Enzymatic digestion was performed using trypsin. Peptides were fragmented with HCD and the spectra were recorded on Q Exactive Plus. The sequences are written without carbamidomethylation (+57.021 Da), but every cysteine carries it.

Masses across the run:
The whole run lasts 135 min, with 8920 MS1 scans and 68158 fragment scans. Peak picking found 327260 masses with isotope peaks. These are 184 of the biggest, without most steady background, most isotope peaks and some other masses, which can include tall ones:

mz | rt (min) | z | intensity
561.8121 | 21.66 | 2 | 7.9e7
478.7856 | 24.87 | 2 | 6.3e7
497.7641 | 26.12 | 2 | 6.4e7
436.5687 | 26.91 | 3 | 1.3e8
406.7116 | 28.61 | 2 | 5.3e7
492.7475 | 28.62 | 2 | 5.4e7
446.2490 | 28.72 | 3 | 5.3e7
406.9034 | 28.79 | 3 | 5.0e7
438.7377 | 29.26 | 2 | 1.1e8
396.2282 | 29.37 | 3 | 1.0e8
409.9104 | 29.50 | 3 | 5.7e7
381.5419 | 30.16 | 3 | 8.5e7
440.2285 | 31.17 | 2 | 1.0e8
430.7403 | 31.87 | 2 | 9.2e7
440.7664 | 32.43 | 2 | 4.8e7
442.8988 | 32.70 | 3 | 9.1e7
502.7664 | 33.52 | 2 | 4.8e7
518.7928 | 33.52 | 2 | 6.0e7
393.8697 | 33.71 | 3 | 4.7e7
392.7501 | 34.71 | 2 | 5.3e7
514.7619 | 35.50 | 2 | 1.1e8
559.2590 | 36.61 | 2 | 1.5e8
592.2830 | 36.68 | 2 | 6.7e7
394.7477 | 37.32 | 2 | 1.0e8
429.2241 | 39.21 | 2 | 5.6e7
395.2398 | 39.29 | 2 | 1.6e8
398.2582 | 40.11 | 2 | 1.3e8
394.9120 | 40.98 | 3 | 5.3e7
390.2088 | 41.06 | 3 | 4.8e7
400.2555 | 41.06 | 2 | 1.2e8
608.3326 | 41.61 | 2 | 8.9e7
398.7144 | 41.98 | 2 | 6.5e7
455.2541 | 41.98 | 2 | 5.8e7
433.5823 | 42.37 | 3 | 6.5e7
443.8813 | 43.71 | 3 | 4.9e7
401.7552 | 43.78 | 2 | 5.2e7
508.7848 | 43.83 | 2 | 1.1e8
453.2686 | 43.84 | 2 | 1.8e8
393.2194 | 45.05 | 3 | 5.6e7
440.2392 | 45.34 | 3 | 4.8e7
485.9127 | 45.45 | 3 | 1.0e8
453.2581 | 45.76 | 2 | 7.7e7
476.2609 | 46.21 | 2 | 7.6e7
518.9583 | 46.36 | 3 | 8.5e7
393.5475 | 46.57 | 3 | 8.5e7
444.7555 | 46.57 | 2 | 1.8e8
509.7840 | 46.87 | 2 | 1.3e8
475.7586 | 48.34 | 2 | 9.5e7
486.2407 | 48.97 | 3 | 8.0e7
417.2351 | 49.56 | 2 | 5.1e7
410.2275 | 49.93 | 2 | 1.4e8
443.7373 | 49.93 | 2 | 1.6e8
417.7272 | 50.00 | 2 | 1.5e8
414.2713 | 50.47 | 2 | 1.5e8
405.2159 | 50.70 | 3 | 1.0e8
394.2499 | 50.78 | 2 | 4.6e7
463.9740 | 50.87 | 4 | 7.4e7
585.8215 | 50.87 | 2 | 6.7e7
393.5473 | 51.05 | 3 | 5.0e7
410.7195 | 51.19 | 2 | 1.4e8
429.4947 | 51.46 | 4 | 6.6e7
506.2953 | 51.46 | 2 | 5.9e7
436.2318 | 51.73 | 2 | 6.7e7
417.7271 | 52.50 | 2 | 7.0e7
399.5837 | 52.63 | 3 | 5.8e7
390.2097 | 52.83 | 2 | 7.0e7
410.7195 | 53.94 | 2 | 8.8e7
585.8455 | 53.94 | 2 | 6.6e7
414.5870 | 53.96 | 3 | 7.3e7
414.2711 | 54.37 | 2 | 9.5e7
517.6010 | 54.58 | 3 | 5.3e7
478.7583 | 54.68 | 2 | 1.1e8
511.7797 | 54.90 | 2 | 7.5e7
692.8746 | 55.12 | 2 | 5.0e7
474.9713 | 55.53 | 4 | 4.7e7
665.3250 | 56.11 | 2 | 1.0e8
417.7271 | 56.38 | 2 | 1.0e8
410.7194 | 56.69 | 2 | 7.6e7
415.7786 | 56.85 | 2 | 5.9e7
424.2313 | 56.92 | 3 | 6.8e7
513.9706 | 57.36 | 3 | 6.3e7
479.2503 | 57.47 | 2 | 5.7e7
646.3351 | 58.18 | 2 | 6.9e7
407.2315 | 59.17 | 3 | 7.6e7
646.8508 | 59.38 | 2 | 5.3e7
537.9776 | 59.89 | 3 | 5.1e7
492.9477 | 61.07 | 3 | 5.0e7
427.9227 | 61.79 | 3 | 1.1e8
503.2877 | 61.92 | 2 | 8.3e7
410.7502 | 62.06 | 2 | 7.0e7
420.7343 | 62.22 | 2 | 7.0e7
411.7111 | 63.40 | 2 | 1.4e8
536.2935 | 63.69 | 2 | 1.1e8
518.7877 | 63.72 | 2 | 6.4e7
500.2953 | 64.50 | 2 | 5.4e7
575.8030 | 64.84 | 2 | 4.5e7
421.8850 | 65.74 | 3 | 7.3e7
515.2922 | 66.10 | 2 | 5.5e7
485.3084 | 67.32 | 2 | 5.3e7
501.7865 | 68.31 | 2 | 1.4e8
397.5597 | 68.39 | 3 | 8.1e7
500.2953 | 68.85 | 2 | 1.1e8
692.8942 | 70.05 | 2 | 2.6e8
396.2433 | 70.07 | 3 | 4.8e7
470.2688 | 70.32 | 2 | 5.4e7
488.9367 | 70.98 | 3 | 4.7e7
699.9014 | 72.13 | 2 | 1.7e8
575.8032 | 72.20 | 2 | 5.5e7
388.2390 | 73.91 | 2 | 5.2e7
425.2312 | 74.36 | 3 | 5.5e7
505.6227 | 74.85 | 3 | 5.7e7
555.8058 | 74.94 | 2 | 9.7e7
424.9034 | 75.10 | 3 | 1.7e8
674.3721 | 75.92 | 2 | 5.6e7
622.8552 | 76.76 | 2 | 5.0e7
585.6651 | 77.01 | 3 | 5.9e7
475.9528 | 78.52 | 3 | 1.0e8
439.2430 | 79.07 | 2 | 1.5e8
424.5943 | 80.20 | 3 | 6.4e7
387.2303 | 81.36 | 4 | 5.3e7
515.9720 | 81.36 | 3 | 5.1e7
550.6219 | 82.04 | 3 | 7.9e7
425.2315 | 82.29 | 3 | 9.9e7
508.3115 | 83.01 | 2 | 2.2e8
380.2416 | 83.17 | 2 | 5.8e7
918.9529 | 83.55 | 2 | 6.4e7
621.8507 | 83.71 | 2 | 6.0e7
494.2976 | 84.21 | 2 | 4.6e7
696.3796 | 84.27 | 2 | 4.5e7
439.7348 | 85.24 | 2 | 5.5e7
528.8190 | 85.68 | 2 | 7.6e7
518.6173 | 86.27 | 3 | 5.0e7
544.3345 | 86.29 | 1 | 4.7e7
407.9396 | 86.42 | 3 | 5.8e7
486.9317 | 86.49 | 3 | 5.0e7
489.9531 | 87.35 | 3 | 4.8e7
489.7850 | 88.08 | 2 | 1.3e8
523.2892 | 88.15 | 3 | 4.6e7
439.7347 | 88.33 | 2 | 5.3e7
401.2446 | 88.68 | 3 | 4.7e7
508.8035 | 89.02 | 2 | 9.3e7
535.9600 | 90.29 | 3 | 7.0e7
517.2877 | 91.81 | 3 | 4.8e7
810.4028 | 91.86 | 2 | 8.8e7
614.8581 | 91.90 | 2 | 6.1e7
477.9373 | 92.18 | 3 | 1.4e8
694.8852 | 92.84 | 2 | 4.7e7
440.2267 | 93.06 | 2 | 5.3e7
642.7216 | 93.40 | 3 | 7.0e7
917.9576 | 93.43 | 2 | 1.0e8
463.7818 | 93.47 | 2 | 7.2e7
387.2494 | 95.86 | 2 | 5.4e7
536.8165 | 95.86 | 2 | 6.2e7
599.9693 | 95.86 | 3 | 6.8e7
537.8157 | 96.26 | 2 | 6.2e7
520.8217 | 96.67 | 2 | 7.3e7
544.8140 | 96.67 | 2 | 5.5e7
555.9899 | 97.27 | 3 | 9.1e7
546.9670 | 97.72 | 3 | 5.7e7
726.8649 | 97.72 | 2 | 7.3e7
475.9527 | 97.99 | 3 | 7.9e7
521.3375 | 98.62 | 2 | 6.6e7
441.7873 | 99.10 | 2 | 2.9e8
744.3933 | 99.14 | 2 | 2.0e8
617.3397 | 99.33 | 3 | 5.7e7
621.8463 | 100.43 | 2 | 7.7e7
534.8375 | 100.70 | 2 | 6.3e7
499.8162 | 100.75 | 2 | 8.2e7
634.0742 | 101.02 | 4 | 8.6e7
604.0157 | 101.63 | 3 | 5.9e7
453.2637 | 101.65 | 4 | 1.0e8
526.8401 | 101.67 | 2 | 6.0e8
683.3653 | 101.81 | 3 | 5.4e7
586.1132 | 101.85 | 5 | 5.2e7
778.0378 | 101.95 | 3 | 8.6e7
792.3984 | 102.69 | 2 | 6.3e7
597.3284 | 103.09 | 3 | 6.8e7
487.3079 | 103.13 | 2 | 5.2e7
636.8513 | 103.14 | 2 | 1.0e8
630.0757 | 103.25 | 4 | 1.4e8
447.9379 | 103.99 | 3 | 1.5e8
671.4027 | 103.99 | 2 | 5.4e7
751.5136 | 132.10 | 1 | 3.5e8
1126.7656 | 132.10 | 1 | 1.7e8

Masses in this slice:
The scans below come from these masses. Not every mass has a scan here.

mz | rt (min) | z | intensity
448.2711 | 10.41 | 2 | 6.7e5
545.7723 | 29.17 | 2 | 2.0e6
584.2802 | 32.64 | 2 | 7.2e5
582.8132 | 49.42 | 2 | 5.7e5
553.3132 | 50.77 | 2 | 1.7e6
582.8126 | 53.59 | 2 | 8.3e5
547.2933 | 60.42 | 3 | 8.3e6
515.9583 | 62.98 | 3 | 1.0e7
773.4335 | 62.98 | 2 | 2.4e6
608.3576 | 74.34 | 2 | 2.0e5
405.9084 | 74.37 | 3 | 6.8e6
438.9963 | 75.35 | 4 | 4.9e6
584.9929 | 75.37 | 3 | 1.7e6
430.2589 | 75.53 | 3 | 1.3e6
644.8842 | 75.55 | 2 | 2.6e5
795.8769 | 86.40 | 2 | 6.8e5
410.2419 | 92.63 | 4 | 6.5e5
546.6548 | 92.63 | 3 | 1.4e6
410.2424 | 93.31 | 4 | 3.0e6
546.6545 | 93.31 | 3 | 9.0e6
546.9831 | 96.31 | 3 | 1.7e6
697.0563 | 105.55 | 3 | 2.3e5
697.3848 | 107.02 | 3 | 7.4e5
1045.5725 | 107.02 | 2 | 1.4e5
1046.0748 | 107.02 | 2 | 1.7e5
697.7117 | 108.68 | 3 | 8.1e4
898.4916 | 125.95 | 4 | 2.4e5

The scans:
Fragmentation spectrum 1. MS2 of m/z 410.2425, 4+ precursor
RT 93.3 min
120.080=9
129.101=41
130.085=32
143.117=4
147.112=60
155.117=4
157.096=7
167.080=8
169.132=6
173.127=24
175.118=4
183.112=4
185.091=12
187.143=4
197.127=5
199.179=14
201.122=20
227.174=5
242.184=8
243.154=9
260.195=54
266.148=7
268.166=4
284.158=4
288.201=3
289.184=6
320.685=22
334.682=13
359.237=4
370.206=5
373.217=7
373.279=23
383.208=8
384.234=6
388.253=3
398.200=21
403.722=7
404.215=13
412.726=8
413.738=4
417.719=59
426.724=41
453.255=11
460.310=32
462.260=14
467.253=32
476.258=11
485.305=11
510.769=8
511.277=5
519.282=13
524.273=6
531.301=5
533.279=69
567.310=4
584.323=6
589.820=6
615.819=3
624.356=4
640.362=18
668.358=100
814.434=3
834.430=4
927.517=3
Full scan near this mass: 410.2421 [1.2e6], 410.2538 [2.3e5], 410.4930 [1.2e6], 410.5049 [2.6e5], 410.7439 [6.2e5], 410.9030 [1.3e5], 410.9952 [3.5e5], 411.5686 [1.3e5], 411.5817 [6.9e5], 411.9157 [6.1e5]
ID: GGLRFHPSVNLSILK (confidence 99%)
Fragment assignments: {"120.08": "imm(F)", "129.10": "y1-H2O", "130.09": "y1-NH3", "147.11": "y1", "157.10": "internal PS-CO", "167.08": "internal PS-H2O", "173.13": "internal LS-CO", "183.11": "internal LS-H2O", "185.09": "internal PS", "187.14": "y3++", "199.18": "internal IL-CO", "201.12": "internal LS", "227.17": "internal IL", "242.18": "y2-H2O", "260.20": "y2", "266.15": "internal PSV-H2O", "284.16": "internal PSV", "334.68": "b6++", "373.28": "y3", "383.21": "b7++", "384.23": "b4", "398.20": "internal PSVN", "417.72": "b8-H2O++", "426.72": "b8++", "460.31": "y4", "467.25": "b9-H2O++", "476.26": "b9++", "524.27": "b10-H2O++", "531.30": "b5", "533.28": "b10++", "589.82": "b11++", "640.36": "a6", "668.36": "b6", "834.43": "b8-H2O"}

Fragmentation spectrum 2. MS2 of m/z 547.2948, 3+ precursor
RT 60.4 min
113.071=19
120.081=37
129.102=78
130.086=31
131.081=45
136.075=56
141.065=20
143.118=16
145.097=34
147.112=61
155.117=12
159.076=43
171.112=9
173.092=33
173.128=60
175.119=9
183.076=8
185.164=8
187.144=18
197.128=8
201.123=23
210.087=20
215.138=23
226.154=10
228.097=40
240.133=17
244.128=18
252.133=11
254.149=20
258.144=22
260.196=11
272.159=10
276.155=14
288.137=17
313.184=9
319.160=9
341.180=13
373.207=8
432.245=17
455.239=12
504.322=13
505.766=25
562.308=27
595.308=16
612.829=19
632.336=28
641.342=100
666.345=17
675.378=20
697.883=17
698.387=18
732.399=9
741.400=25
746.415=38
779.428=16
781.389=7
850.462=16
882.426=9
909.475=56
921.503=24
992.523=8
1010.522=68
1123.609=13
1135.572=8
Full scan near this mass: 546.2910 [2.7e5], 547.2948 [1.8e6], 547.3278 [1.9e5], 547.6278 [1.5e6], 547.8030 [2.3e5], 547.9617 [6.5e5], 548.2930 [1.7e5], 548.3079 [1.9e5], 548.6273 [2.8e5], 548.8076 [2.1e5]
ID: LVSTDLTPFQDKFK isolated at M+1 (confidence 70%); anything else (confidence 30%)
Fragment assignments: {"120.08": "imm(F)", "129.10": "y1-H2O", "130.09": "y1-NH3", "147.11": "y1", "185.16": "a2", "455.24": "y7++", "505.77": "y8++", "562.31": "y9++", "909.48": "y7", "992.52": "y8-H2O", "1010.52": "y8", "1123.61": "y9"}

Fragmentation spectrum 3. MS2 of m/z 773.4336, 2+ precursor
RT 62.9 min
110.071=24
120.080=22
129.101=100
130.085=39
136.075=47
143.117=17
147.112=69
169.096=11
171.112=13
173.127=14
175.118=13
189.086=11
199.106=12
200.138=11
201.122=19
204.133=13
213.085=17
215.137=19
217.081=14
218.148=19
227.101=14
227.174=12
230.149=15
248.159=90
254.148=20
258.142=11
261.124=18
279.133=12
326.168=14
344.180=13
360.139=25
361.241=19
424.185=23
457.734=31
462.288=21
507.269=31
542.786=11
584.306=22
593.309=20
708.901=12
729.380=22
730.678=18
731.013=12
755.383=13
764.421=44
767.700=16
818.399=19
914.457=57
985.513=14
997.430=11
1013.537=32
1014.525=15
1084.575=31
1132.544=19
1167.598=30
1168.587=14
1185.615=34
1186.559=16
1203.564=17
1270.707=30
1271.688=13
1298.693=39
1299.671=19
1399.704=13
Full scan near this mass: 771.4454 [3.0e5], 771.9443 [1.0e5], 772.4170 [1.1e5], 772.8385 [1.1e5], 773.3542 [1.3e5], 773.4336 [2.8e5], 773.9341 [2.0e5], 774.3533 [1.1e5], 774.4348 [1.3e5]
ID: EGGRTVASGVVATITK (confidence 90%)
Fragment assignments: {"129.10": "y1-H2O", "130.09": "y1-NH3", "143.12": "internal VA-CO", "147.11": "y1", "171.11": "internal VA", "173.13": "internal TV-CO", "201.12": "internal TV", "215.14": "internal TI", "230.15": "y2-H2O", "248.16": "y2", "258.14": "internal VAS", "361.24": "y3", "457.73": "b10++", "462.29": "y4", "507.27": "b11++", "542.79": "b12++", "584.31": "b13-H2O++", "593.31": "b13++", "708.90": "y15++", "764.42": "precursor-H2O++", "914.46": "b10", "1013.54": "b11", "1084.58": "b12", "1167.60": "b13-H2O", "1168.59": "b13-NH3", "1185.62": "b13", "1270.71": "a14", "1298.69": "b14"}

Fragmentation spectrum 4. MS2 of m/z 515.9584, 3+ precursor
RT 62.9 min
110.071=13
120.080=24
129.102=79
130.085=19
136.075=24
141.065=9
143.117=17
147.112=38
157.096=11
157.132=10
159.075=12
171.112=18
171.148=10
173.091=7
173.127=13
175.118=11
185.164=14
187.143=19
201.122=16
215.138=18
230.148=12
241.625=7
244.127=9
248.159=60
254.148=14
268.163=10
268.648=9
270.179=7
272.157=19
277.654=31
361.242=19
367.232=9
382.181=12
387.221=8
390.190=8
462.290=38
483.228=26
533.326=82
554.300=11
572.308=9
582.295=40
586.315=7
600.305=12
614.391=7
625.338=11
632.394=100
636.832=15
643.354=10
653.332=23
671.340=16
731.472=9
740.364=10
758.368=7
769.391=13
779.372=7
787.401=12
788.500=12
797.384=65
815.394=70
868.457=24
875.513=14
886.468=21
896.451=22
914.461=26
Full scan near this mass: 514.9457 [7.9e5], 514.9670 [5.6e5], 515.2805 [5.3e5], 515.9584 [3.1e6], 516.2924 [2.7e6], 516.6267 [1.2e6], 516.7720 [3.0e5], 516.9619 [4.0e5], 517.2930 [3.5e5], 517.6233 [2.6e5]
The same neutral mass as scan 3, in a different charge state and at about the same time. Shared peaks include that scan's b10, y1, y2, y3 and y4.
ID: EGGRTVASGVVATITK (confidence 99%)
Fragment assignments: {"129.10": "y1-H2O", "130.09": "y1-NH3", "143.12": "internal VA-CO", "147.11": "y1", "157.10": "internal GV", "159.08": "a2", "171.11": "internal VA", "173.09": "internal AT", "173.13": "internal TV-CO", "187.14": "internal TI-CO", "201.12": "internal TV", "215.14": "internal TI", "230.15": "y2-H2O", "244.13": "internal SGV", "248.16": "y2", "254.15": "internal TVA-H2O", "270.18": "internal VVA", "272.16": "internal TVA", "361.24": "y3", "382.18": "b4-H2O", "387.22": "internal ATIT", "462.29": "y4", "483.23": "b5-H2O", "533.33": "y5", "572.31": "a6", "582.30": "b6-H2O", "600.31": "b6", "632.39": "y6", "653.33": "b7-H2O", "671.34": "b7", "740.36": "b8-H2O", "758.37": "b8", "787.40": "a9", "797.38": "b9-H2O", "815.39": "b9", "875.51": "y9", "886.47": "a10", "896.45": "b10-H2O", "914.46": "b10"}

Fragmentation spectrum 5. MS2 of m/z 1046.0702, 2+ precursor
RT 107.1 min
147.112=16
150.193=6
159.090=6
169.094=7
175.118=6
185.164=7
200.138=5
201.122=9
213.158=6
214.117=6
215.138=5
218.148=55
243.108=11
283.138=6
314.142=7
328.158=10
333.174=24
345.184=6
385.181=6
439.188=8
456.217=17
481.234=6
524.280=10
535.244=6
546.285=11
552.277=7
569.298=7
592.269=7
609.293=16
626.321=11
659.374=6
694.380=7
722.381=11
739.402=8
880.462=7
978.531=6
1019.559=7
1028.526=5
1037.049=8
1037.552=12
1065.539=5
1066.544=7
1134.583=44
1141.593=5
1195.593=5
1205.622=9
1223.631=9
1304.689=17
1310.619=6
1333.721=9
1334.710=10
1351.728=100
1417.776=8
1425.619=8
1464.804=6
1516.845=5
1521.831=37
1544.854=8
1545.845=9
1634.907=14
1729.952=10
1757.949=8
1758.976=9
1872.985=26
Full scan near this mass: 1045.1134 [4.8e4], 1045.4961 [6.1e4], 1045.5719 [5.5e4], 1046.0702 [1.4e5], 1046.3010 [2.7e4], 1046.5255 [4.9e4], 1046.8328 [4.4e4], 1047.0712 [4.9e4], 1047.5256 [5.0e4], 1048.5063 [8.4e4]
ID: AAANQLGIPLYRYLGGVN(deam)AK isolated at M+1 (confidence 90%)
Fragment assignments: {"147.11": "y1", "200.14": "y2-H2O", "201.12": "y2-NH3", "214.12": "b3", "218.15": "y2", "243.11": "internal NQ", "314.14": "internal ANQ", "328.16": "b4", "333.17": "y3", "385.18": "internal AANQ", "439.19": "b5-NH3", "456.22": "b5", "546.29": "y6", "552.28": "b6-NH3", "569.30": "b6", "609.29": "b7-NH3", "626.32": "b7", "659.37": "y7", "722.38": "b8-NH3", "739.40": "b8", "978.53": "y9", "1037.05": "precursor-NH3++", "1037.55": "precursor-NH3++ iso1", "1141.59": "y10", "1334.71": "y12-NH3", "1351.73": "y12", "1464.80": "y13", "1516.85": "a14", "1521.83": "y14", "1544.85": "b14", "1545.85": "b14 iso1", "1634.91": "y15", "1729.95": "a17", "1757.95": "b17", "1872.99": "b18"}

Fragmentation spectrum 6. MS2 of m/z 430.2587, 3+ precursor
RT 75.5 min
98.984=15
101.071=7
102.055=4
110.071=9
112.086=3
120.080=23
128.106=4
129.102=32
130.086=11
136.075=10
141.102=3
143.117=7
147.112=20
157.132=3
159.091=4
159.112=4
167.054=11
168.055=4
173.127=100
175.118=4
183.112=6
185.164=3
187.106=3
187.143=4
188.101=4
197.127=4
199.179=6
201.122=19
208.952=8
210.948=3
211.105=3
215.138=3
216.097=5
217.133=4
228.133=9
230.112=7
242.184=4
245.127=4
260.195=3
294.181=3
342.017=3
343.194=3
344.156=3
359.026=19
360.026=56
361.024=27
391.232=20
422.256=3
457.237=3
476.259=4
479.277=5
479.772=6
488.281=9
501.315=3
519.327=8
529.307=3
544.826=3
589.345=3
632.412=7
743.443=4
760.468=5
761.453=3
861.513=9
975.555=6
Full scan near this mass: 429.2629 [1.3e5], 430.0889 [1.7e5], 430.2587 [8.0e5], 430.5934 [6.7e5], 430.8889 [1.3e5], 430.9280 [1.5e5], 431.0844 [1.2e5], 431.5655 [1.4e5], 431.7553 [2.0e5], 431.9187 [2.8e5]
ID: SLINTQIKPFK (confidence 99%)
Fragment assignments: {"101.07": "imm(Q)", "120.08": "imm(F)", "129.10": "y1-H2O", "130.09": "y1-NH3", "147.11": "y1", "173.13": "a2", "183.11": "b2-H2O", "188.10": "internal NT-CO", "201.12": "b2", "216.10": "internal NT", "217.13": "internal PF-CO", "228.13": "internal IN", "230.11": "internal TQ", "242.18": "internal IK", "245.13": "internal PF", "294.18": "y2", "343.19": "internal TQI", "344.16": "internal NTQ", "391.23": "y3", "422.26": "y7-H2O++", "457.24": "internal INTQ", "479.28": "y8-H2O++", "479.77": "y8-NH3++", "488.28": "y8++", "501.32": "y4-H2O", "519.33": "y4", "544.83": "y9++", "632.41": "y5", "743.44": "y6-NH3", "760.47": "y6", "861.51": "y7", "975.56": "y8"}

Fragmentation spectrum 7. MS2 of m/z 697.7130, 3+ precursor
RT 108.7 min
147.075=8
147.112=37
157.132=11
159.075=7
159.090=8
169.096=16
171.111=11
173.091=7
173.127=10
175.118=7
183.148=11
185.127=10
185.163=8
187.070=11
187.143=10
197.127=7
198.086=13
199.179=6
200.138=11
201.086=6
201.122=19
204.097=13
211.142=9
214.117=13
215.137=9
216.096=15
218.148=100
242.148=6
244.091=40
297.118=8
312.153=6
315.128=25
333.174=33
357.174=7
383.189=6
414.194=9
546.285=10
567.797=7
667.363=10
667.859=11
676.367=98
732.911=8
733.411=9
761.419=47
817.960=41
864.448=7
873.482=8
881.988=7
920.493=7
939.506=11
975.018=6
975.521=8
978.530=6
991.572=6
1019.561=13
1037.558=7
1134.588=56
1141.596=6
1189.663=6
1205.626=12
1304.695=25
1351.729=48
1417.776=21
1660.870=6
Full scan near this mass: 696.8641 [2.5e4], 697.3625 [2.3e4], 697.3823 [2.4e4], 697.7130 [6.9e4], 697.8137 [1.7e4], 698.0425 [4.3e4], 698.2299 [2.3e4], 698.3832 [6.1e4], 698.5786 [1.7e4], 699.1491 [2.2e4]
ID: AAAN(deam)QLGIPLYRYLGGVN(deam)AK (confidence 90%); AAANQ(deam)LGIPLYRYLGGVN(deam)AK (confidence 5%)
Fragment assignments (best match): {"147.11": "y1", "159.08": "internal AN(deam)-CO", "171.11": "internal LG", "183.15": "internal IP-CO", "187.07": "internal AN(deam)", "200.14": "y2-H2O", "201.12": "y2-NH3", "211.14": "internal IP", "214.12": "b3", "216.10": "internal N(deam)Q-CO", "218.15": "y2", "242.15": "internal QL", "244.09": "internal N(deam)Q", "315.13": "internal AN(deam)Q", "333.17": "y3", "357.17": "internal N(deam)QL", "414.19": "internal N(deam)QLG", "546.29": "y6", "667.86": "y12-NH3++", "676.37": "y12++", "732.91": "y13++", "733.41": "y13++ iso1", "761.42": "y14++", "817.96": "y15++", "873.48": "y16-NH3++", "881.99": "y16++", "939.51": "y17++", "975.02": "y18++", "975.52": "y18++ iso1", "978.53": "y9", "1141.60": "y10", "1351.73": "y12"}

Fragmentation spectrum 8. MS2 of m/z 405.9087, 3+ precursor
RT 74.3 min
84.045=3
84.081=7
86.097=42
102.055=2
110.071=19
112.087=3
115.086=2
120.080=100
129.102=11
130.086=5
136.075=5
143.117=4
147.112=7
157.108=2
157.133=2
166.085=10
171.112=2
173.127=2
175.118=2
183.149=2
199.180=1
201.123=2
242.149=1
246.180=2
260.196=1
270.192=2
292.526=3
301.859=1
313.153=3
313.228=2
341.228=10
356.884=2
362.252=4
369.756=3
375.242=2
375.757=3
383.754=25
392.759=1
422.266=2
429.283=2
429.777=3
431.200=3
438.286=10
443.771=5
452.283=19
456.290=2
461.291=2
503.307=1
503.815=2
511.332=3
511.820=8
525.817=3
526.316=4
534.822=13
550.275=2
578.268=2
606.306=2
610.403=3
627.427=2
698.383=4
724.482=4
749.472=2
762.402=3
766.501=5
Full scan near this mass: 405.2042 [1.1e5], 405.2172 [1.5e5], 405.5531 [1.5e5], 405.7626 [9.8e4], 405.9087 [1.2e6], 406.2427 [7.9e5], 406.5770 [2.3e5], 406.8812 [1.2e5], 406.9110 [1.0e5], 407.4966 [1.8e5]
ID: RIALGVRHFF (confidence 99%)
Fragment assignments: {"86.10": "imm(L/I)", "110.07": "imm(H)", "112.09": "imm(R-NH3)", "120.08": "imm(F)", "143.12": "internal LG-CO", "166.09": "y1", "171.11": "internal LG", "242.15": "internal ALG", "270.19": "b2", "313.15": "y2", "341.23": "b3", "375.24": "b7-NH3++", "383.75": "b7++", "443.77": "b8-NH3++", "452.28": "b8++", "511.33": "b5", "525.82": "b9++", "526.32": "b9++ iso1", "606.31": "y4", "610.40": "b6", "749.47": "b7-NH3", "762.40": "y6", "766.50": "b7"}

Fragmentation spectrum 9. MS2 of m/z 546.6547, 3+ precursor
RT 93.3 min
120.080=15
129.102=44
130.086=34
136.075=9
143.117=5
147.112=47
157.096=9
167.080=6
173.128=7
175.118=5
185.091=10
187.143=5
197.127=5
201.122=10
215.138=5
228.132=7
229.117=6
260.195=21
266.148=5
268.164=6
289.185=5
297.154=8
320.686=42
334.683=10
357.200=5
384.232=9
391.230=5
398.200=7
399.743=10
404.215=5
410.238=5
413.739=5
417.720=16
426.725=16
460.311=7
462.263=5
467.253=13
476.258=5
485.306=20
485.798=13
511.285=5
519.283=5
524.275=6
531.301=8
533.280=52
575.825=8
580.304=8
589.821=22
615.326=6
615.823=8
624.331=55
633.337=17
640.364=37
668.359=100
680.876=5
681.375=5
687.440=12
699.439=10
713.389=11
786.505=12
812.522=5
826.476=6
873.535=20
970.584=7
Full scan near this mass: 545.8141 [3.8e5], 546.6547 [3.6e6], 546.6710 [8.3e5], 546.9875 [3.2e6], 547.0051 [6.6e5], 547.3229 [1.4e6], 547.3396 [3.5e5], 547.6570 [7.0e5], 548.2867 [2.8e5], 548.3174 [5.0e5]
Same neutral mass as scan 1, in a different charge state and at about the same time. The peaks in common include that scan's b8++, b9++, b10++, b11++, y1, y2, y3++ and y4.
ID: GGLRFHPSVNLSILK (confidence 99%)
Fragment assignments: {"120.08": "imm(F)", "129.10": "y1-H2O", "130.09": "y1-NH3", "147.11": "y1", "157.10": "internal PS-CO", "167.08": "internal PS-H2O", "173.13": "internal LS-CO", "185.09": "internal PS", "187.14": "y3++", "201.12": "internal LS", "228.13": "b3", "260.20": "y2", "334.68": "b6++", "384.23": "b4", "398.20": "internal PSVN", "417.72": "b8-H2O++", "426.73": "b8++", "460.31": "y4", "467.25": "b9-H2O++", "476.26": "b9++", "485.80": "y9++", "511.29": "internal PSVNL", "524.28": "b10-H2O++", "531.30": "b5", "533.28": "b10++", "589.82": "b11++", "624.33": "b12-H2O++", "633.34": "b12++", "640.36": "a6", "668.36": "b6", "680.88": "b13-H2O++", "681.38": "b13-H2O++ iso1", "687.44": "y6", "786.51": "y7", "873.54": "y8", "970.58": "y9"}
Probable co-eluting peptide: RAKLEDILTIPVAAK (3+, m/z 546.67): y3 289.19, y5 485.31, y7 699.44, b6 713.39, y8 812.52, b7 826.48

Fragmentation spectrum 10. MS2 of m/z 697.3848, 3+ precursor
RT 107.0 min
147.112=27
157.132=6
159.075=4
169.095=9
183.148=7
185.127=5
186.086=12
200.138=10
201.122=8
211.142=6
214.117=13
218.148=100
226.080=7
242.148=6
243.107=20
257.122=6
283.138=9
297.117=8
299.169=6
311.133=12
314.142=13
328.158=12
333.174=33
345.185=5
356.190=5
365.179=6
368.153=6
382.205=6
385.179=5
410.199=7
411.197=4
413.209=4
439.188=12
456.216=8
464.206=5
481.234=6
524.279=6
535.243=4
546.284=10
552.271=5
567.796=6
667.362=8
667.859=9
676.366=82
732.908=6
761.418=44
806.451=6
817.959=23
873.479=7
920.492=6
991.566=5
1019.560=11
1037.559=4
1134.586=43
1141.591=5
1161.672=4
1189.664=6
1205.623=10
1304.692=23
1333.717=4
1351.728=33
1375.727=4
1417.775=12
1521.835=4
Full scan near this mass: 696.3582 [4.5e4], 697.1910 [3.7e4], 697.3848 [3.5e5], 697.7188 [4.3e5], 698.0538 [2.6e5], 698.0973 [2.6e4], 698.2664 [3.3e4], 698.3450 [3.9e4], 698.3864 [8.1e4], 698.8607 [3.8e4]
Compared with scan 7, this peptide measures about 0.98 Da lighter. The peaks in common include scan 7's y3, y6, y10, y12, y12++, y13++, y14++ and y15++.
ID: AAANQLGIPLYRYLGGVN(deam)AK (confidence 99%)
Fragment assignments: {"147.11": "y1", "183.15": "internal IP-CO", "186.09": "internal AN", "200.14": "y2-H2O", "201.12": "y2-NH3", "211.14": "internal IP", "214.12": "b3", "218.15": "y2", "242.15": "internal QL", "243.11": "internal NQ", "257.12": "internal AAN", "299.17": "internal QLG", "311.13": "b4-NH3", "314.14": "internal ANQ", "328.16": "b4", "333.17": "y3", "356.19": "internal NQL", "385.18": "internal AANQ", "413.21": "internal NQLG", "439.19": "b5-NH3", "456.22": "b5", "546.28": "y6", "552.27": "b6-NH3", "667.86": "y12-NH3++", "676.37": "y12++", "732.91": "y13++", "761.42": "y14++", "806.45": "internal PLYRYL", "817.96": "y15++", "873.48": "y16-NH3++", "1141.59": "y10", "1351.73": "y12", "1521.84": "y14"}

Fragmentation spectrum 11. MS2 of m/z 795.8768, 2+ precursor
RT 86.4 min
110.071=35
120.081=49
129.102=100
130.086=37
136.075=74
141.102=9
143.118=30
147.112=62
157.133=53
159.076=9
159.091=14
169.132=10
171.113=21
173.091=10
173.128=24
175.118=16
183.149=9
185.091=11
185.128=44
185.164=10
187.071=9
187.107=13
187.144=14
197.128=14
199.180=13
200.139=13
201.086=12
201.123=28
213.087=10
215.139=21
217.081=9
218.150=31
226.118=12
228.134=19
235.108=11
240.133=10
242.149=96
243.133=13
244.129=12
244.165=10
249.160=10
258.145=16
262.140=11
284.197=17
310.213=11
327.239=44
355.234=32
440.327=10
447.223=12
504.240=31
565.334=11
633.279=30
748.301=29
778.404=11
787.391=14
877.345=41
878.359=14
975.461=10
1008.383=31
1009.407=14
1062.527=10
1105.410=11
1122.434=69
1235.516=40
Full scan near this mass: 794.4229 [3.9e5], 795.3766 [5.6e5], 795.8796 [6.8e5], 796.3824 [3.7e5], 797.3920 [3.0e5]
ID: ALGLLNMEDEGGGDAK isolated at M+1 (confidence 99%)
Fragment assignments: {"129.10": "y1-H2O", "130.09": "y1-NH3", "143.12": "internal LG-CO", "147.11": "y1", "157.13": "a2", "159.08": "internal EG-CO", "171.11": "internal LG", "185.13": "b2", "187.07": "internal EG", "200.14": "y2-H2O", "201.12": "y2-NH3", "218.15": "y2", "228.13": "internal LN", "242.15": "b3", "284.20": "internal LGL", "327.24": "a4", "355.23": "b4", "447.22": "y5", "504.24": "y6", "565.33": "b6-NH3", "633.28": "y7", "877.35": "y9", "1008.38": "y10", "1105.41": "y11-NH3", "1122.43": "y11", "1235.52": "y12"}

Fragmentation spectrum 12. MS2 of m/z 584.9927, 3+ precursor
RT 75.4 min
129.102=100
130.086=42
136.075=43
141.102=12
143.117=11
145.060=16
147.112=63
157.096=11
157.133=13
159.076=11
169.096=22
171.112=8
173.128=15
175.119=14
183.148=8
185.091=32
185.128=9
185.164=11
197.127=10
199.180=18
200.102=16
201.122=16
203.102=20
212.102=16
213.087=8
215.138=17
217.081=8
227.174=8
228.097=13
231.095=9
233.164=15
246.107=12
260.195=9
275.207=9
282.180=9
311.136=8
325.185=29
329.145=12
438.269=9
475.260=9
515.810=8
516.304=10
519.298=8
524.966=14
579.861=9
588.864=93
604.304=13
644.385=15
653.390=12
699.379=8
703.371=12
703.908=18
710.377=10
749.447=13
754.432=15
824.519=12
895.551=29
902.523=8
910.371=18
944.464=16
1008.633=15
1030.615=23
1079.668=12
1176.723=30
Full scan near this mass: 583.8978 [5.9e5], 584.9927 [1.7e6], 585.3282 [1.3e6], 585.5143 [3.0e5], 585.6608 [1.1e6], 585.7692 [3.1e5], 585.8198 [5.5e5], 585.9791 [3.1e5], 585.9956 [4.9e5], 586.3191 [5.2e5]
ID: SGTTTEPAIAFRVFKK (confidence 99%)
Fragment assignments: {"129.10": "y1-H2O", "130.09": "y1-NH3", "145.06": "b2", "147.11": "y1", "228.10": "b3-H2O", "246.11": "b3", "275.21": "y2", "282.18": "internal PAI", "329.15": "b4-H2O", "588.86": "y10++", "644.39": "y11-H2O++", "653.39": "y11++", "703.91": "y12++", "754.43": "y13++", "824.52": "y6", "895.55": "y7", "1008.63": "y8", "1079.67": "y9", "1176.72": "y10"}

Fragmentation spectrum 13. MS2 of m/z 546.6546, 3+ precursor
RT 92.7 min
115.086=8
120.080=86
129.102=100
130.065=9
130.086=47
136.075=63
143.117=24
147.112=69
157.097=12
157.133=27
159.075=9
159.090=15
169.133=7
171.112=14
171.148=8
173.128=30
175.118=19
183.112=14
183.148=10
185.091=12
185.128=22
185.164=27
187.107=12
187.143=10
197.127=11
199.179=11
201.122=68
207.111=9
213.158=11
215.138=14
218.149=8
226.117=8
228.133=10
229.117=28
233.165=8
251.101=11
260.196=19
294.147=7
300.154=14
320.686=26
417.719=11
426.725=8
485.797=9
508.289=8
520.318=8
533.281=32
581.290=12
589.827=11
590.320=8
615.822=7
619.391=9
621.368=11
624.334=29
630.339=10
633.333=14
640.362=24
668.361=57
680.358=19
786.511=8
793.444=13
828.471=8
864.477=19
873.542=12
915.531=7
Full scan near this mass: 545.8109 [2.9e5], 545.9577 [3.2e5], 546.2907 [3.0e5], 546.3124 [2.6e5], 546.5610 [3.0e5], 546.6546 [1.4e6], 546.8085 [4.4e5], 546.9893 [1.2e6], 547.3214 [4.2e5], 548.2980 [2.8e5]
Same precursor as scan 9. The peaks in common include that scan's b11++, b12++, y1, y2, y3++, y7, y8 and y9++.
ID: GGLRFHPSVNLSILK (confidence 99%)
Fragment assignments: {"120.08": "imm(F)", "129.10": "y1-H2O", "130.09": "y1-NH3", "147.11": "y1", "187.14": "y3++", "228.13": "b3", "260.20": "y2", "417.72": "b8-H2O++", "426.73": "b8++", "485.80": "y9++", "533.28": "b10++", "589.83": "b11++", "624.33": "b12-H2O++", "633.33": "b12++", "640.36": "a6", "668.36": "b6", "786.51": "y7", "873.54": "y8"}

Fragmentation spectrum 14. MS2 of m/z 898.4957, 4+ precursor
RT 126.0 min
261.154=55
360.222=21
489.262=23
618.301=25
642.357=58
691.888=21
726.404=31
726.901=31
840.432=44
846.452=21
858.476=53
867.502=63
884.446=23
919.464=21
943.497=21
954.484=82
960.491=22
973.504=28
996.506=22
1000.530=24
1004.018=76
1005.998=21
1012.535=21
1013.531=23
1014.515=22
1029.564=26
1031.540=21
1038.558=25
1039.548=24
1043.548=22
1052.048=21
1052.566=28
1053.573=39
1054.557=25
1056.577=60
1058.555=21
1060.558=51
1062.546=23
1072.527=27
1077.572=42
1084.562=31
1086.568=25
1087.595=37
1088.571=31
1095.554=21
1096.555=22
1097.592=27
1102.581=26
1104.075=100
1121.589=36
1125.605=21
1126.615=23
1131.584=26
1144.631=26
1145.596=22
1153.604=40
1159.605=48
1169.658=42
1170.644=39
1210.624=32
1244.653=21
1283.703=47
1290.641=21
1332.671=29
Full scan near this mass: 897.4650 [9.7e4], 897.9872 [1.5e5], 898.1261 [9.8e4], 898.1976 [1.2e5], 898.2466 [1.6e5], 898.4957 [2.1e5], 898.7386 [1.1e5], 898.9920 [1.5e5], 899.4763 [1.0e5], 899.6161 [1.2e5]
ID: LDGFAVRVPTINVSLVDLSFIAARDTTVEEVNK isolated at M+2 (confidence 90%)
Fragment assignments: {"261.15": "y2", "360.22": "y3", "489.26": "y4", "618.30": "y5", "642.36": "b12++", "691.89": "b13++", "726.40": "b14-H2O++", "726.90": "b14-H2O++ iso1", "840.43": "y15++", "858.48": "b8", "919.46": "y8", "954.48": "y17++", "1004.02": "y18++", "1038.56": "b10-H2O", "1039.55": "b10-NH3", "1052.05": "y19-NH3++", "1056.58": "b10", "1060.56": "y19++", "1095.55": "y20-NH3++", "1104.08": "y20++", "1153.60": "y21++", "1169.66": "b11", "1210.62": "y22++", "1283.70": "b12", "1332.67": "y12"}

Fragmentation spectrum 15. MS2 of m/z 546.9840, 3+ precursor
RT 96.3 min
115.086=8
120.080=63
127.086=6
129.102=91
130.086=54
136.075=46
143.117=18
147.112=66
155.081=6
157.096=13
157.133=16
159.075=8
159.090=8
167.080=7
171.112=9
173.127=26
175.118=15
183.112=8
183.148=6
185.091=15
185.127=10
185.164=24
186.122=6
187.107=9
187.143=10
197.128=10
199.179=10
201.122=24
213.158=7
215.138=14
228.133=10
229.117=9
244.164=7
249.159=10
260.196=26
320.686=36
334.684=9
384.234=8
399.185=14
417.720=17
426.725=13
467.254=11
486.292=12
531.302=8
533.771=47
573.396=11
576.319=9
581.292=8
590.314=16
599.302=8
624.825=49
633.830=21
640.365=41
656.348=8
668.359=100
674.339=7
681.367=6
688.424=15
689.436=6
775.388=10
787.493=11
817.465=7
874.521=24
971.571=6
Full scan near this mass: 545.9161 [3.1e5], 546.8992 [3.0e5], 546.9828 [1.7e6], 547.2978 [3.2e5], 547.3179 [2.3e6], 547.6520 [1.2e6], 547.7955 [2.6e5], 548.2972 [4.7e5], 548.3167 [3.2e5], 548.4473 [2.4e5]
Compared with scan 9, this peptide measures about 0.99 Da heavier. Shared peaks include scan 9's b4, b5, b6, b6++, b8++, y1, y2 and y3++. Shifted by that mass, divided by the ion's charge: that scan's b10++ to 533.77, b11++ to 590.31, b12++ to 633.83, y6 to 688.42, y7 to 787.49.
ID: GGLRFHPSVN(deam)LSILK (confidence 99%)
Fragment assignments: {"120.08": "imm(F)", "129.10": "y1-H2O", "130.09": "y1-NH3", "143.12": "internal GL-CO", "147.11": "y1", "157.10": "internal PS-CO", "167.08": "internal PS-H2O", "171.11": "internal GL", "173.13": "internal LS-CO", "183.11": "internal LS-H2O", "185.09": "internal PS", "187.11": "internal SV", "187.14": "y3++", "201.12": "internal LS", "228.13": "b3", "229.12": "internal N(deam)L", "260.20": "y2", "334.68": "b6++", "384.23": "b4", "399.19": "internal PSVN(deam)", "417.72": "b8-H2O++", "426.73": "b8++", "467.25": "b9-H2O++", "486.29": "y9++", "531.30": "b5", "533.77": "b10++", "573.40": "y5", "590.31": "b11++", "599.30": "internal PSVN(deam)LS", "624.83": "b12-H2O++", "633.83": "b12++", "640.37": "a6", "668.36": "b6", "681.37": "b13-H2O++", "688.42": "y6", "787.49": "y7", "874.52": "y8", "971.57": "y9"}

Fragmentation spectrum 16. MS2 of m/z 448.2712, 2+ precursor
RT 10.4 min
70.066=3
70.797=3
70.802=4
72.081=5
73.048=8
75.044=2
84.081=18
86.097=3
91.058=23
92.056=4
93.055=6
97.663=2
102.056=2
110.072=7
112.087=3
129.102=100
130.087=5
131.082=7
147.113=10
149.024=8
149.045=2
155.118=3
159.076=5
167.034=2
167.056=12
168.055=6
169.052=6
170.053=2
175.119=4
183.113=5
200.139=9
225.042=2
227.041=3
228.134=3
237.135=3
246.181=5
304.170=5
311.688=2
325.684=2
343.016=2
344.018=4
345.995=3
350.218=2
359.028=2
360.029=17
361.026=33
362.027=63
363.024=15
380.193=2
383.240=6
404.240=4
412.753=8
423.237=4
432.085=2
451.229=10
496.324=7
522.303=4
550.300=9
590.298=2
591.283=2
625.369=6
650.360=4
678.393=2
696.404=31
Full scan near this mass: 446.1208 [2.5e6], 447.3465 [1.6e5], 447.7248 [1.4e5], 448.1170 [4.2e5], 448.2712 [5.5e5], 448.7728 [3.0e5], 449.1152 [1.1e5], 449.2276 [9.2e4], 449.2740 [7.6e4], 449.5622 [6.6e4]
ID: AKAELHVK (confidence 99%)
Fragment assignments: {"72.08": "imm(V)", "84.08": "imm(K-NH3)", "86.10": "imm(L/I)", "102.06": "imm(E)", "110.07": "imm(H)", "129.10": "y1-H2O", "130.09": "y1-NH3", "147.11": "y1", "183.11": "b2-NH3", "200.14": "b2", "246.18": "y2", "325.68": "b6++", "350.22": "internal LHV", "380.19": "internal ELH", "383.24": "y3", "404.24": "y7-NH3++", "412.75": "y7++", "451.23": "internal AELH", "496.32": "y4", "625.37": "y5", "650.36": "b6", "678.39": "y6-H2O", "696.40": "y6"}

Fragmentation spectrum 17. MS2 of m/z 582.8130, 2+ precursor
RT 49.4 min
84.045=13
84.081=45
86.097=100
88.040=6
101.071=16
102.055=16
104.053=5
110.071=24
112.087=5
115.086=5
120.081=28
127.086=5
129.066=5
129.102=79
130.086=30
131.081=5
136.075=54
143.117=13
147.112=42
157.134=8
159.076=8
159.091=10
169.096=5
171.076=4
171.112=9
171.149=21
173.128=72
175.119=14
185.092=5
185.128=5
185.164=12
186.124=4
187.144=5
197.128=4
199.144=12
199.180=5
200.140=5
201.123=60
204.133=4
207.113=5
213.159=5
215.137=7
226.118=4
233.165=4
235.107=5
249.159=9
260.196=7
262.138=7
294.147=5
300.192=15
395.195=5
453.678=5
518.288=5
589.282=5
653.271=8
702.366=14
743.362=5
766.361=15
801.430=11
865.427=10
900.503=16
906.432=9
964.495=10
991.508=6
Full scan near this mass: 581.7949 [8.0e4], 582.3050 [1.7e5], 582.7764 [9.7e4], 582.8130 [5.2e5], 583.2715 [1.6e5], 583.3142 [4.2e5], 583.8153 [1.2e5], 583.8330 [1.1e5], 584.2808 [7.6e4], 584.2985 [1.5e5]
ID: TVVVIEETM(ox)K (confidence 99%)
Fragment assignments: {"84.05": "imm(E-H2O)", "84.08": "imm(K-NH3)", "86.10": "imm(L/I)", "102.06": "imm(E)", "104.05": "imm(M)", "129.10": "y1-H2O", "130.09": "y1-NH3", "147.11": "y1", "173.13": "a2", "201.12": "b2", "294.15": "y2", "300.19": "b3", "395.20": "y3", "589.28": "y5-CH4SO", "653.27": "y5", "702.37": "y6-CH4SO", "766.36": "y6", "801.43": "y7-CH4SO", "865.43": "y7", "900.50": "y8-CH4SO", "964.50": "y8"}

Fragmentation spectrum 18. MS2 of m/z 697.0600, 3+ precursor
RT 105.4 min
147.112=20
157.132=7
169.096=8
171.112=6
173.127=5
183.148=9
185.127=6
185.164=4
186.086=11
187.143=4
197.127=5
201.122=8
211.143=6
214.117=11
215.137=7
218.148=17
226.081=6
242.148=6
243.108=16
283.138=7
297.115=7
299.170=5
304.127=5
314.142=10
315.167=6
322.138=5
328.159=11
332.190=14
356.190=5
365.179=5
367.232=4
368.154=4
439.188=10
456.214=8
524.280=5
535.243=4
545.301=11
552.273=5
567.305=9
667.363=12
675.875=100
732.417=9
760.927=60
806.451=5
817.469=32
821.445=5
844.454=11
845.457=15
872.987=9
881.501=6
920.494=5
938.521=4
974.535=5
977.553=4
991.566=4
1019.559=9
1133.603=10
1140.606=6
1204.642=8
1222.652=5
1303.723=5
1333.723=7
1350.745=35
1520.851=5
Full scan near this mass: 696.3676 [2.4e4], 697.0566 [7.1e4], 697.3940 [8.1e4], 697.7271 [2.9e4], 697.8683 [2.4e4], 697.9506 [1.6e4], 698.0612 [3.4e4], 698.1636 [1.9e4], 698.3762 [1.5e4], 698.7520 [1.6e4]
Relative to scan 10, the neutral mass is about 0.97 Da lighter. Shared peaks include that scan's b3, b4, b5, y1 and y2. Moved by the same mass, divided by the ion's charge: that scan's y3 to 332.19, y6 to 545.30, y10 to 1140.61, y12 to 1350.75, y12++ to 675.88.
ID: AAANQLGIPLYRYLGGVNAK (confidence 99%)
Fragment assignments: {"147.11": "y1", "171.11": "internal LG", "183.15": "internal IP-CO", "186.09": "internal AN", "201.12": "y2-NH3", "211.14": "internal IP", "214.12": "b3", "218.15": "y2", "242.15": "internal QL", "243.11": "internal NQ", "299.17": "internal QLG", "314.14": "internal ANQ", "315.17": "y3-NH3", "328.16": "b4", "332.19": "y3", "356.19": "internal NQL", "439.19": "b5-NH3", "456.21": "b5", "545.30": "y6", "552.27": "b6-NH3", "667.36": "y12-NH3++", "675.88": "y12++", "732.42": "y13++", "760.93": "y14++", "806.45": "internal PLYRYL", "817.47": "y15++", "821.45": "y8", "872.99": "y16-NH3++", "881.50": "y16++", "938.52": "y17++", "977.55": "y9", "1140.61": "y10", "1333.72": "y12-NH3", "1350.75": "y12", "1520.85": "y14"}

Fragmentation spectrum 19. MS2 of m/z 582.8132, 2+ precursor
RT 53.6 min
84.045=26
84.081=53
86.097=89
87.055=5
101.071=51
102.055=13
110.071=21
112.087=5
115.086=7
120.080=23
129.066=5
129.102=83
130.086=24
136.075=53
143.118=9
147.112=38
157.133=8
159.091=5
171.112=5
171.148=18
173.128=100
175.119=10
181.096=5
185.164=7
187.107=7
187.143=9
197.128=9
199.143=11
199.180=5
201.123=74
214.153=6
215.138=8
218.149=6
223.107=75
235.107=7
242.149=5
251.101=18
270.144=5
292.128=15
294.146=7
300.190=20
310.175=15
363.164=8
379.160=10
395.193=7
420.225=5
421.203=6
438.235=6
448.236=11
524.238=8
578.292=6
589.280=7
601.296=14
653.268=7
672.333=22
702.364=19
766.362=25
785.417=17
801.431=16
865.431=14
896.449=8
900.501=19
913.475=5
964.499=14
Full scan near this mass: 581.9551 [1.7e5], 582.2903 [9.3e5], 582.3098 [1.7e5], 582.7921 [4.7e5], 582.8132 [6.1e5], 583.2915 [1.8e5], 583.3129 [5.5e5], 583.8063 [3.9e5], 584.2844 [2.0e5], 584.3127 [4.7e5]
The same precursor as scan 17, but 4 min later. Recurring here: that scan's b2, b3, y1, y2, y3, y6, y7 and y8.
ID: TVVVIEETM(ox)K (confidence 99%)
Fragment assignments: {"84.05": "imm(E-H2O)", "84.08": "imm(K-NH3)", "86.10": "imm(L/I)", "102.06": "imm(E)", "129.10": "y1-H2O", "130.09": "y1-NH3", "147.11": "y1", "173.13": "a2", "201.12": "b2", "294.15": "y2", "300.19": "b3", "395.19": "y3", "524.24": "y4", "589.28": "y5-CH4SO", "702.36": "y6-CH4SO", "766.36": "y6", "801.43": "y7-CH4SO", "865.43": "y7", "900.50": "y8-CH4SO", "964.50": "y8"}

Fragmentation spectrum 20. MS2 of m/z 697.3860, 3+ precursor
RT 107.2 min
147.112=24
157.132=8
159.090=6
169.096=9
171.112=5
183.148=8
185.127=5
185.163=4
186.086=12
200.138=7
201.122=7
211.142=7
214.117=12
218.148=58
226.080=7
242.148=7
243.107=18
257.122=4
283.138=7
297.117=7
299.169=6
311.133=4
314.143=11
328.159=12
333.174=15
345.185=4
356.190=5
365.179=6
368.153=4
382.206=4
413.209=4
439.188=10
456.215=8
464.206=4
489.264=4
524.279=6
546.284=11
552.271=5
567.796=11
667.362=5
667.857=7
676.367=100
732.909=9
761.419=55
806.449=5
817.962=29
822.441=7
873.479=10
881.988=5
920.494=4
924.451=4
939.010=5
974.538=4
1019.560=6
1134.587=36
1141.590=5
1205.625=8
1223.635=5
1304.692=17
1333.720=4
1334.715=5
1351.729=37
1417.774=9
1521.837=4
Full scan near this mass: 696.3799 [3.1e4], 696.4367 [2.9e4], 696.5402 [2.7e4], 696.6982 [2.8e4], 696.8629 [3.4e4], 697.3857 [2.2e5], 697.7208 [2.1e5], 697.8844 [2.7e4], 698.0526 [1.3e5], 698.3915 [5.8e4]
Same precursor as scan 10 and at about the same time. Recurring here: scan 10's y6, y10, y12, y12++, y13++, y14, y14++ and y15++.
ID: AAANQLGIPLYRYLGGVN(deam)AK (confidence 99%)
Fragment assignments: {"147.11": "y1", "171.11": "internal LG", "183.15": "internal IP-CO", "186.09": "internal AN", "200.14": "y2-H2O", "201.12": "y2-NH3", "211.14": "internal IP", "214.12": "b3", "218.15": "y2", "242.15": "internal QL", "243.11": "internal NQ", "257.12": "internal AAN", "299.17": "internal QLG", "311.13": "b4-NH3", "314.14": "internal ANQ", "328.16": "b4", "333.17": "y3", "356.19": "internal NQL", "413.21": "internal NQLG", "439.19": "b5-NH3", "456.22": "b5", "489.26": "y5", "546.28": "y6", "552.27": "b6-NH3", "667.86": "y12-NH3++", "676.37": "y12++", "732.91": "y13++", "761.42": "y14++", "806.45": "internal PLYRYL", "817.96": "y15++", "873.48": "y16-NH3++", "881.99": "y16++", "939.01": "y17++", "974.54": "y18++", "1141.59": "y10", "1351.73": "y12", "1521.84": "y14"}

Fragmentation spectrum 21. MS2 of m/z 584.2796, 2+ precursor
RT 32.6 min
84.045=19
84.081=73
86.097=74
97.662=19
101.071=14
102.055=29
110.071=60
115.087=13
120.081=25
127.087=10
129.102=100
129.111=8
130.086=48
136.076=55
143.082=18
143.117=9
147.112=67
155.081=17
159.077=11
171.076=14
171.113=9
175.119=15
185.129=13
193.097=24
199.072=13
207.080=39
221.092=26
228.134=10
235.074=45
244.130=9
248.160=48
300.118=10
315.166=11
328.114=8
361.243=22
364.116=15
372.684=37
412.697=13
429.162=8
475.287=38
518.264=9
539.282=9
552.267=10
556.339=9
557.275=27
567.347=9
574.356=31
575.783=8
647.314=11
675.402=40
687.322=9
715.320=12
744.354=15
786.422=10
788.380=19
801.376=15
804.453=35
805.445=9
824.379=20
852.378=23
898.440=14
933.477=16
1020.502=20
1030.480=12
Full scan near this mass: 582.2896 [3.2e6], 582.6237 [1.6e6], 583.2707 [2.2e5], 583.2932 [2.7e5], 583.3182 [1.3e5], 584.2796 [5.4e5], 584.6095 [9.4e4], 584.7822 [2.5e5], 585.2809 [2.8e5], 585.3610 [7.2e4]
ID: M(ox)SEETVNLTK (confidence 99%)
Fragment assignments: {"84.05": "imm(E-H2O)", "84.08": "imm(K-NH3)", "86.10": "imm(L/I)", "102.06": "imm(E)", "129.10": "y1-H2O", "130.09": "y1-NH3", "147.11": "y1", "171.08": "b2-CH4SO", "207.08": "a2", "235.07": "b2", "248.16": "y2", "300.12": "b3-CH4SO", "315.17": "internal TVN", "361.24": "y3", "364.12": "b3", "429.16": "b4-CH4SO", "475.29": "y4", "556.34": "y5-H2O", "574.36": "y5", "675.40": "y6", "933.48": "y8"}

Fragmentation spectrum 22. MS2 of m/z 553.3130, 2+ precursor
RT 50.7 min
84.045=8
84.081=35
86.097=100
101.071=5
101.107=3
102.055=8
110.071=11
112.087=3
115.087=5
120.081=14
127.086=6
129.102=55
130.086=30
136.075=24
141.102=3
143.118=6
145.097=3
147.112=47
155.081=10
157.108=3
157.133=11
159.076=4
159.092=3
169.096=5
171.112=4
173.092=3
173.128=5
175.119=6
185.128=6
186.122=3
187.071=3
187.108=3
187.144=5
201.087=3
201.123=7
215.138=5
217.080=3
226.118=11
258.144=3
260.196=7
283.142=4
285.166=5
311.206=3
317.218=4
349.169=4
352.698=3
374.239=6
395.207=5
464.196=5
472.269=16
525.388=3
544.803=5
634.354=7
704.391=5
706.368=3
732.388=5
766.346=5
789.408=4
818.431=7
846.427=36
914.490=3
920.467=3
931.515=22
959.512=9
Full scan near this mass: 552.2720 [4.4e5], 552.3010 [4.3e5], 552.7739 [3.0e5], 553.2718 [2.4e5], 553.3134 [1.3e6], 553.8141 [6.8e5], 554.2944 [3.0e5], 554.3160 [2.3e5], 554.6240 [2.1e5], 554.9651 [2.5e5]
ID: RAIM(ox)PFGGLK (confidence 30%); RAIMP(ox)FGGLK (confidence 25%); anything else (confidence 45%)
Fragment assignments (best match): {"84.08": "imm(K-NH3)", "86.10": "imm(L/I)", "101.11": "imm(K)", "112.09": "imm(R-NH3)", "120.08": "imm(F)", "129.10": "y1-H2O", "130.09": "y1-NH3", "143.12": "internal GL-CO", "147.11": "y1", "157.13": "internal AI-CO", "171.11": "internal GL", "185.13": "internal AI", "260.20": "y2", "317.22": "y3", "374.24": "y4", "395.21": "b7++", "544.80": "precursor-NH3++", "704.39": "a6", "732.39": "b6", "789.41": "b7", "818.43": "a8", "846.43": "b8", "931.52": "a9", "959.51": "b9"}

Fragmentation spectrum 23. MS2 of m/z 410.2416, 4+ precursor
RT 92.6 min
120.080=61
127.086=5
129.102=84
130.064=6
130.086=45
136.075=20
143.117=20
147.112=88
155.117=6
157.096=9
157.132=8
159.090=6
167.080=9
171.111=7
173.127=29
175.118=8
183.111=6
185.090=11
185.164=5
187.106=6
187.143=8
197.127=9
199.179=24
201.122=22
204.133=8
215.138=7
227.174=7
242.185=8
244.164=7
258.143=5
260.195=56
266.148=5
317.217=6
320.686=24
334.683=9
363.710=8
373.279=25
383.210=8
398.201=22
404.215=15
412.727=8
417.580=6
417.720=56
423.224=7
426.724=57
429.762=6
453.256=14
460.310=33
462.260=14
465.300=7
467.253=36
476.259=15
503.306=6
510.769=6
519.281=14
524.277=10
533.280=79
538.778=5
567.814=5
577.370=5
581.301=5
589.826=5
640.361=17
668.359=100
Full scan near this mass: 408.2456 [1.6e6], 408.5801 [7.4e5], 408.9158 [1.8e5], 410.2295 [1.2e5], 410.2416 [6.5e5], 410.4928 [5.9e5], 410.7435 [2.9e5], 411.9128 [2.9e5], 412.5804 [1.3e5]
Same precursor as scan 1. The peaks in common include that scan's b9++, b10++, b11++, y1, y2, y3, y3++ and y4.
ID: GGLRFHPSVNLSILK (confidence 99%)
Fragment assignments: {"120.08": "imm(F)", "129.10": "y1-H2O", "130.09": "y1-NH3", "143.12": "internal GL-CO", "147.11": "y1", "157.10": "internal PS-CO", "167.08": "internal PS-H2O", "171.11": "internal GL", "173.13": "internal LS-CO", "183.11": "internal LS-H2O", "185.09": "internal PS", "187.11": "internal SV", "187.14": "y3++", "199.18": "internal IL-CO", "201.12": "internal LS", "227.17": "internal IL", "242.19": "y2-H2O", "260.20": "y2", "334.68": "b6++", "373.28": "y3", "383.21": "b7++", "398.20": "internal PSVN", "417.72": "b8-H2O++", "426.72": "b8++", "460.31": "y4", "467.25": "b9-H2O++", "476.26": "b9++", "524.28": "b10-H2O++", "533.28": "b10++", "589.83": "b11++", "640.36": "a6", "668.36": "b6"}

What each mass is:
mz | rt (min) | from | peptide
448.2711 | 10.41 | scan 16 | AKAELHVK
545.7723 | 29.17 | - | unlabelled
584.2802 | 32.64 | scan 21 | M(ox)SEETVNLTK
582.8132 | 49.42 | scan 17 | TVVVIEETM(ox)K
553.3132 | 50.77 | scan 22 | RAIM(ox)PFGGLK (only a guess)
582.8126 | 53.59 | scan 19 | TVVVIEETM(ox)K
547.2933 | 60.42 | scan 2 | LVSTDLTPFQDKFK isolated at M+1 (uncertain)
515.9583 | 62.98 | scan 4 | EGGRTVASGVVATITK
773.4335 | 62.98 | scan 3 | EGGRTVASGVVATITK
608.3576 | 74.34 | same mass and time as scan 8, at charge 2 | RIALGVRHFF
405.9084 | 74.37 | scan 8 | RIALGVRHFF
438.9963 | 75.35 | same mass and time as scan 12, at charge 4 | SGTTTEPAIAFRVFKK
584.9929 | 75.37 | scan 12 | SGTTTEPAIAFRVFKK
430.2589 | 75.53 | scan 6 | SLINTQIKPFK
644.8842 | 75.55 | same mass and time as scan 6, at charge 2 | SLINTQIKPFK
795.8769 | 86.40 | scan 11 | ALGLLNMEDEGGGDAK isolated at M+1
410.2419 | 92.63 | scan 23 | GGLRFHPSVNLSILK
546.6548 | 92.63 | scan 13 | GGLRFHPSVNLSILK
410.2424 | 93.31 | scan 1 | GGLRFHPSVNLSILK
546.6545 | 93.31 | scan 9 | GGLRFHPSVNLSILK
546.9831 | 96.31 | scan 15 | GGLRFHPSVN(deam)LSILK
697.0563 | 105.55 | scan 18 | AAANQLGIPLYRYLGGVNAK
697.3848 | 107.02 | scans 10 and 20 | AAANQLGIPLYRYLGGVN(deam)AK
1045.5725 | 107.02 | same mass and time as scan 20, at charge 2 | AAANQLGIPLYRYLGGVN(deam)AK
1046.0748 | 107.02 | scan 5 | AAANQLGIPLYRYLGGVN(deam)AK isolated at M+1
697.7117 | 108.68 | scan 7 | AAAN(deam)QLGIPLYRYLGGVN(deam)AK (site uncertain)
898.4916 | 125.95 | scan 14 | LDGFAVRVPTINVSLVDLSFIAARDTTVEEVNK isolated at M+2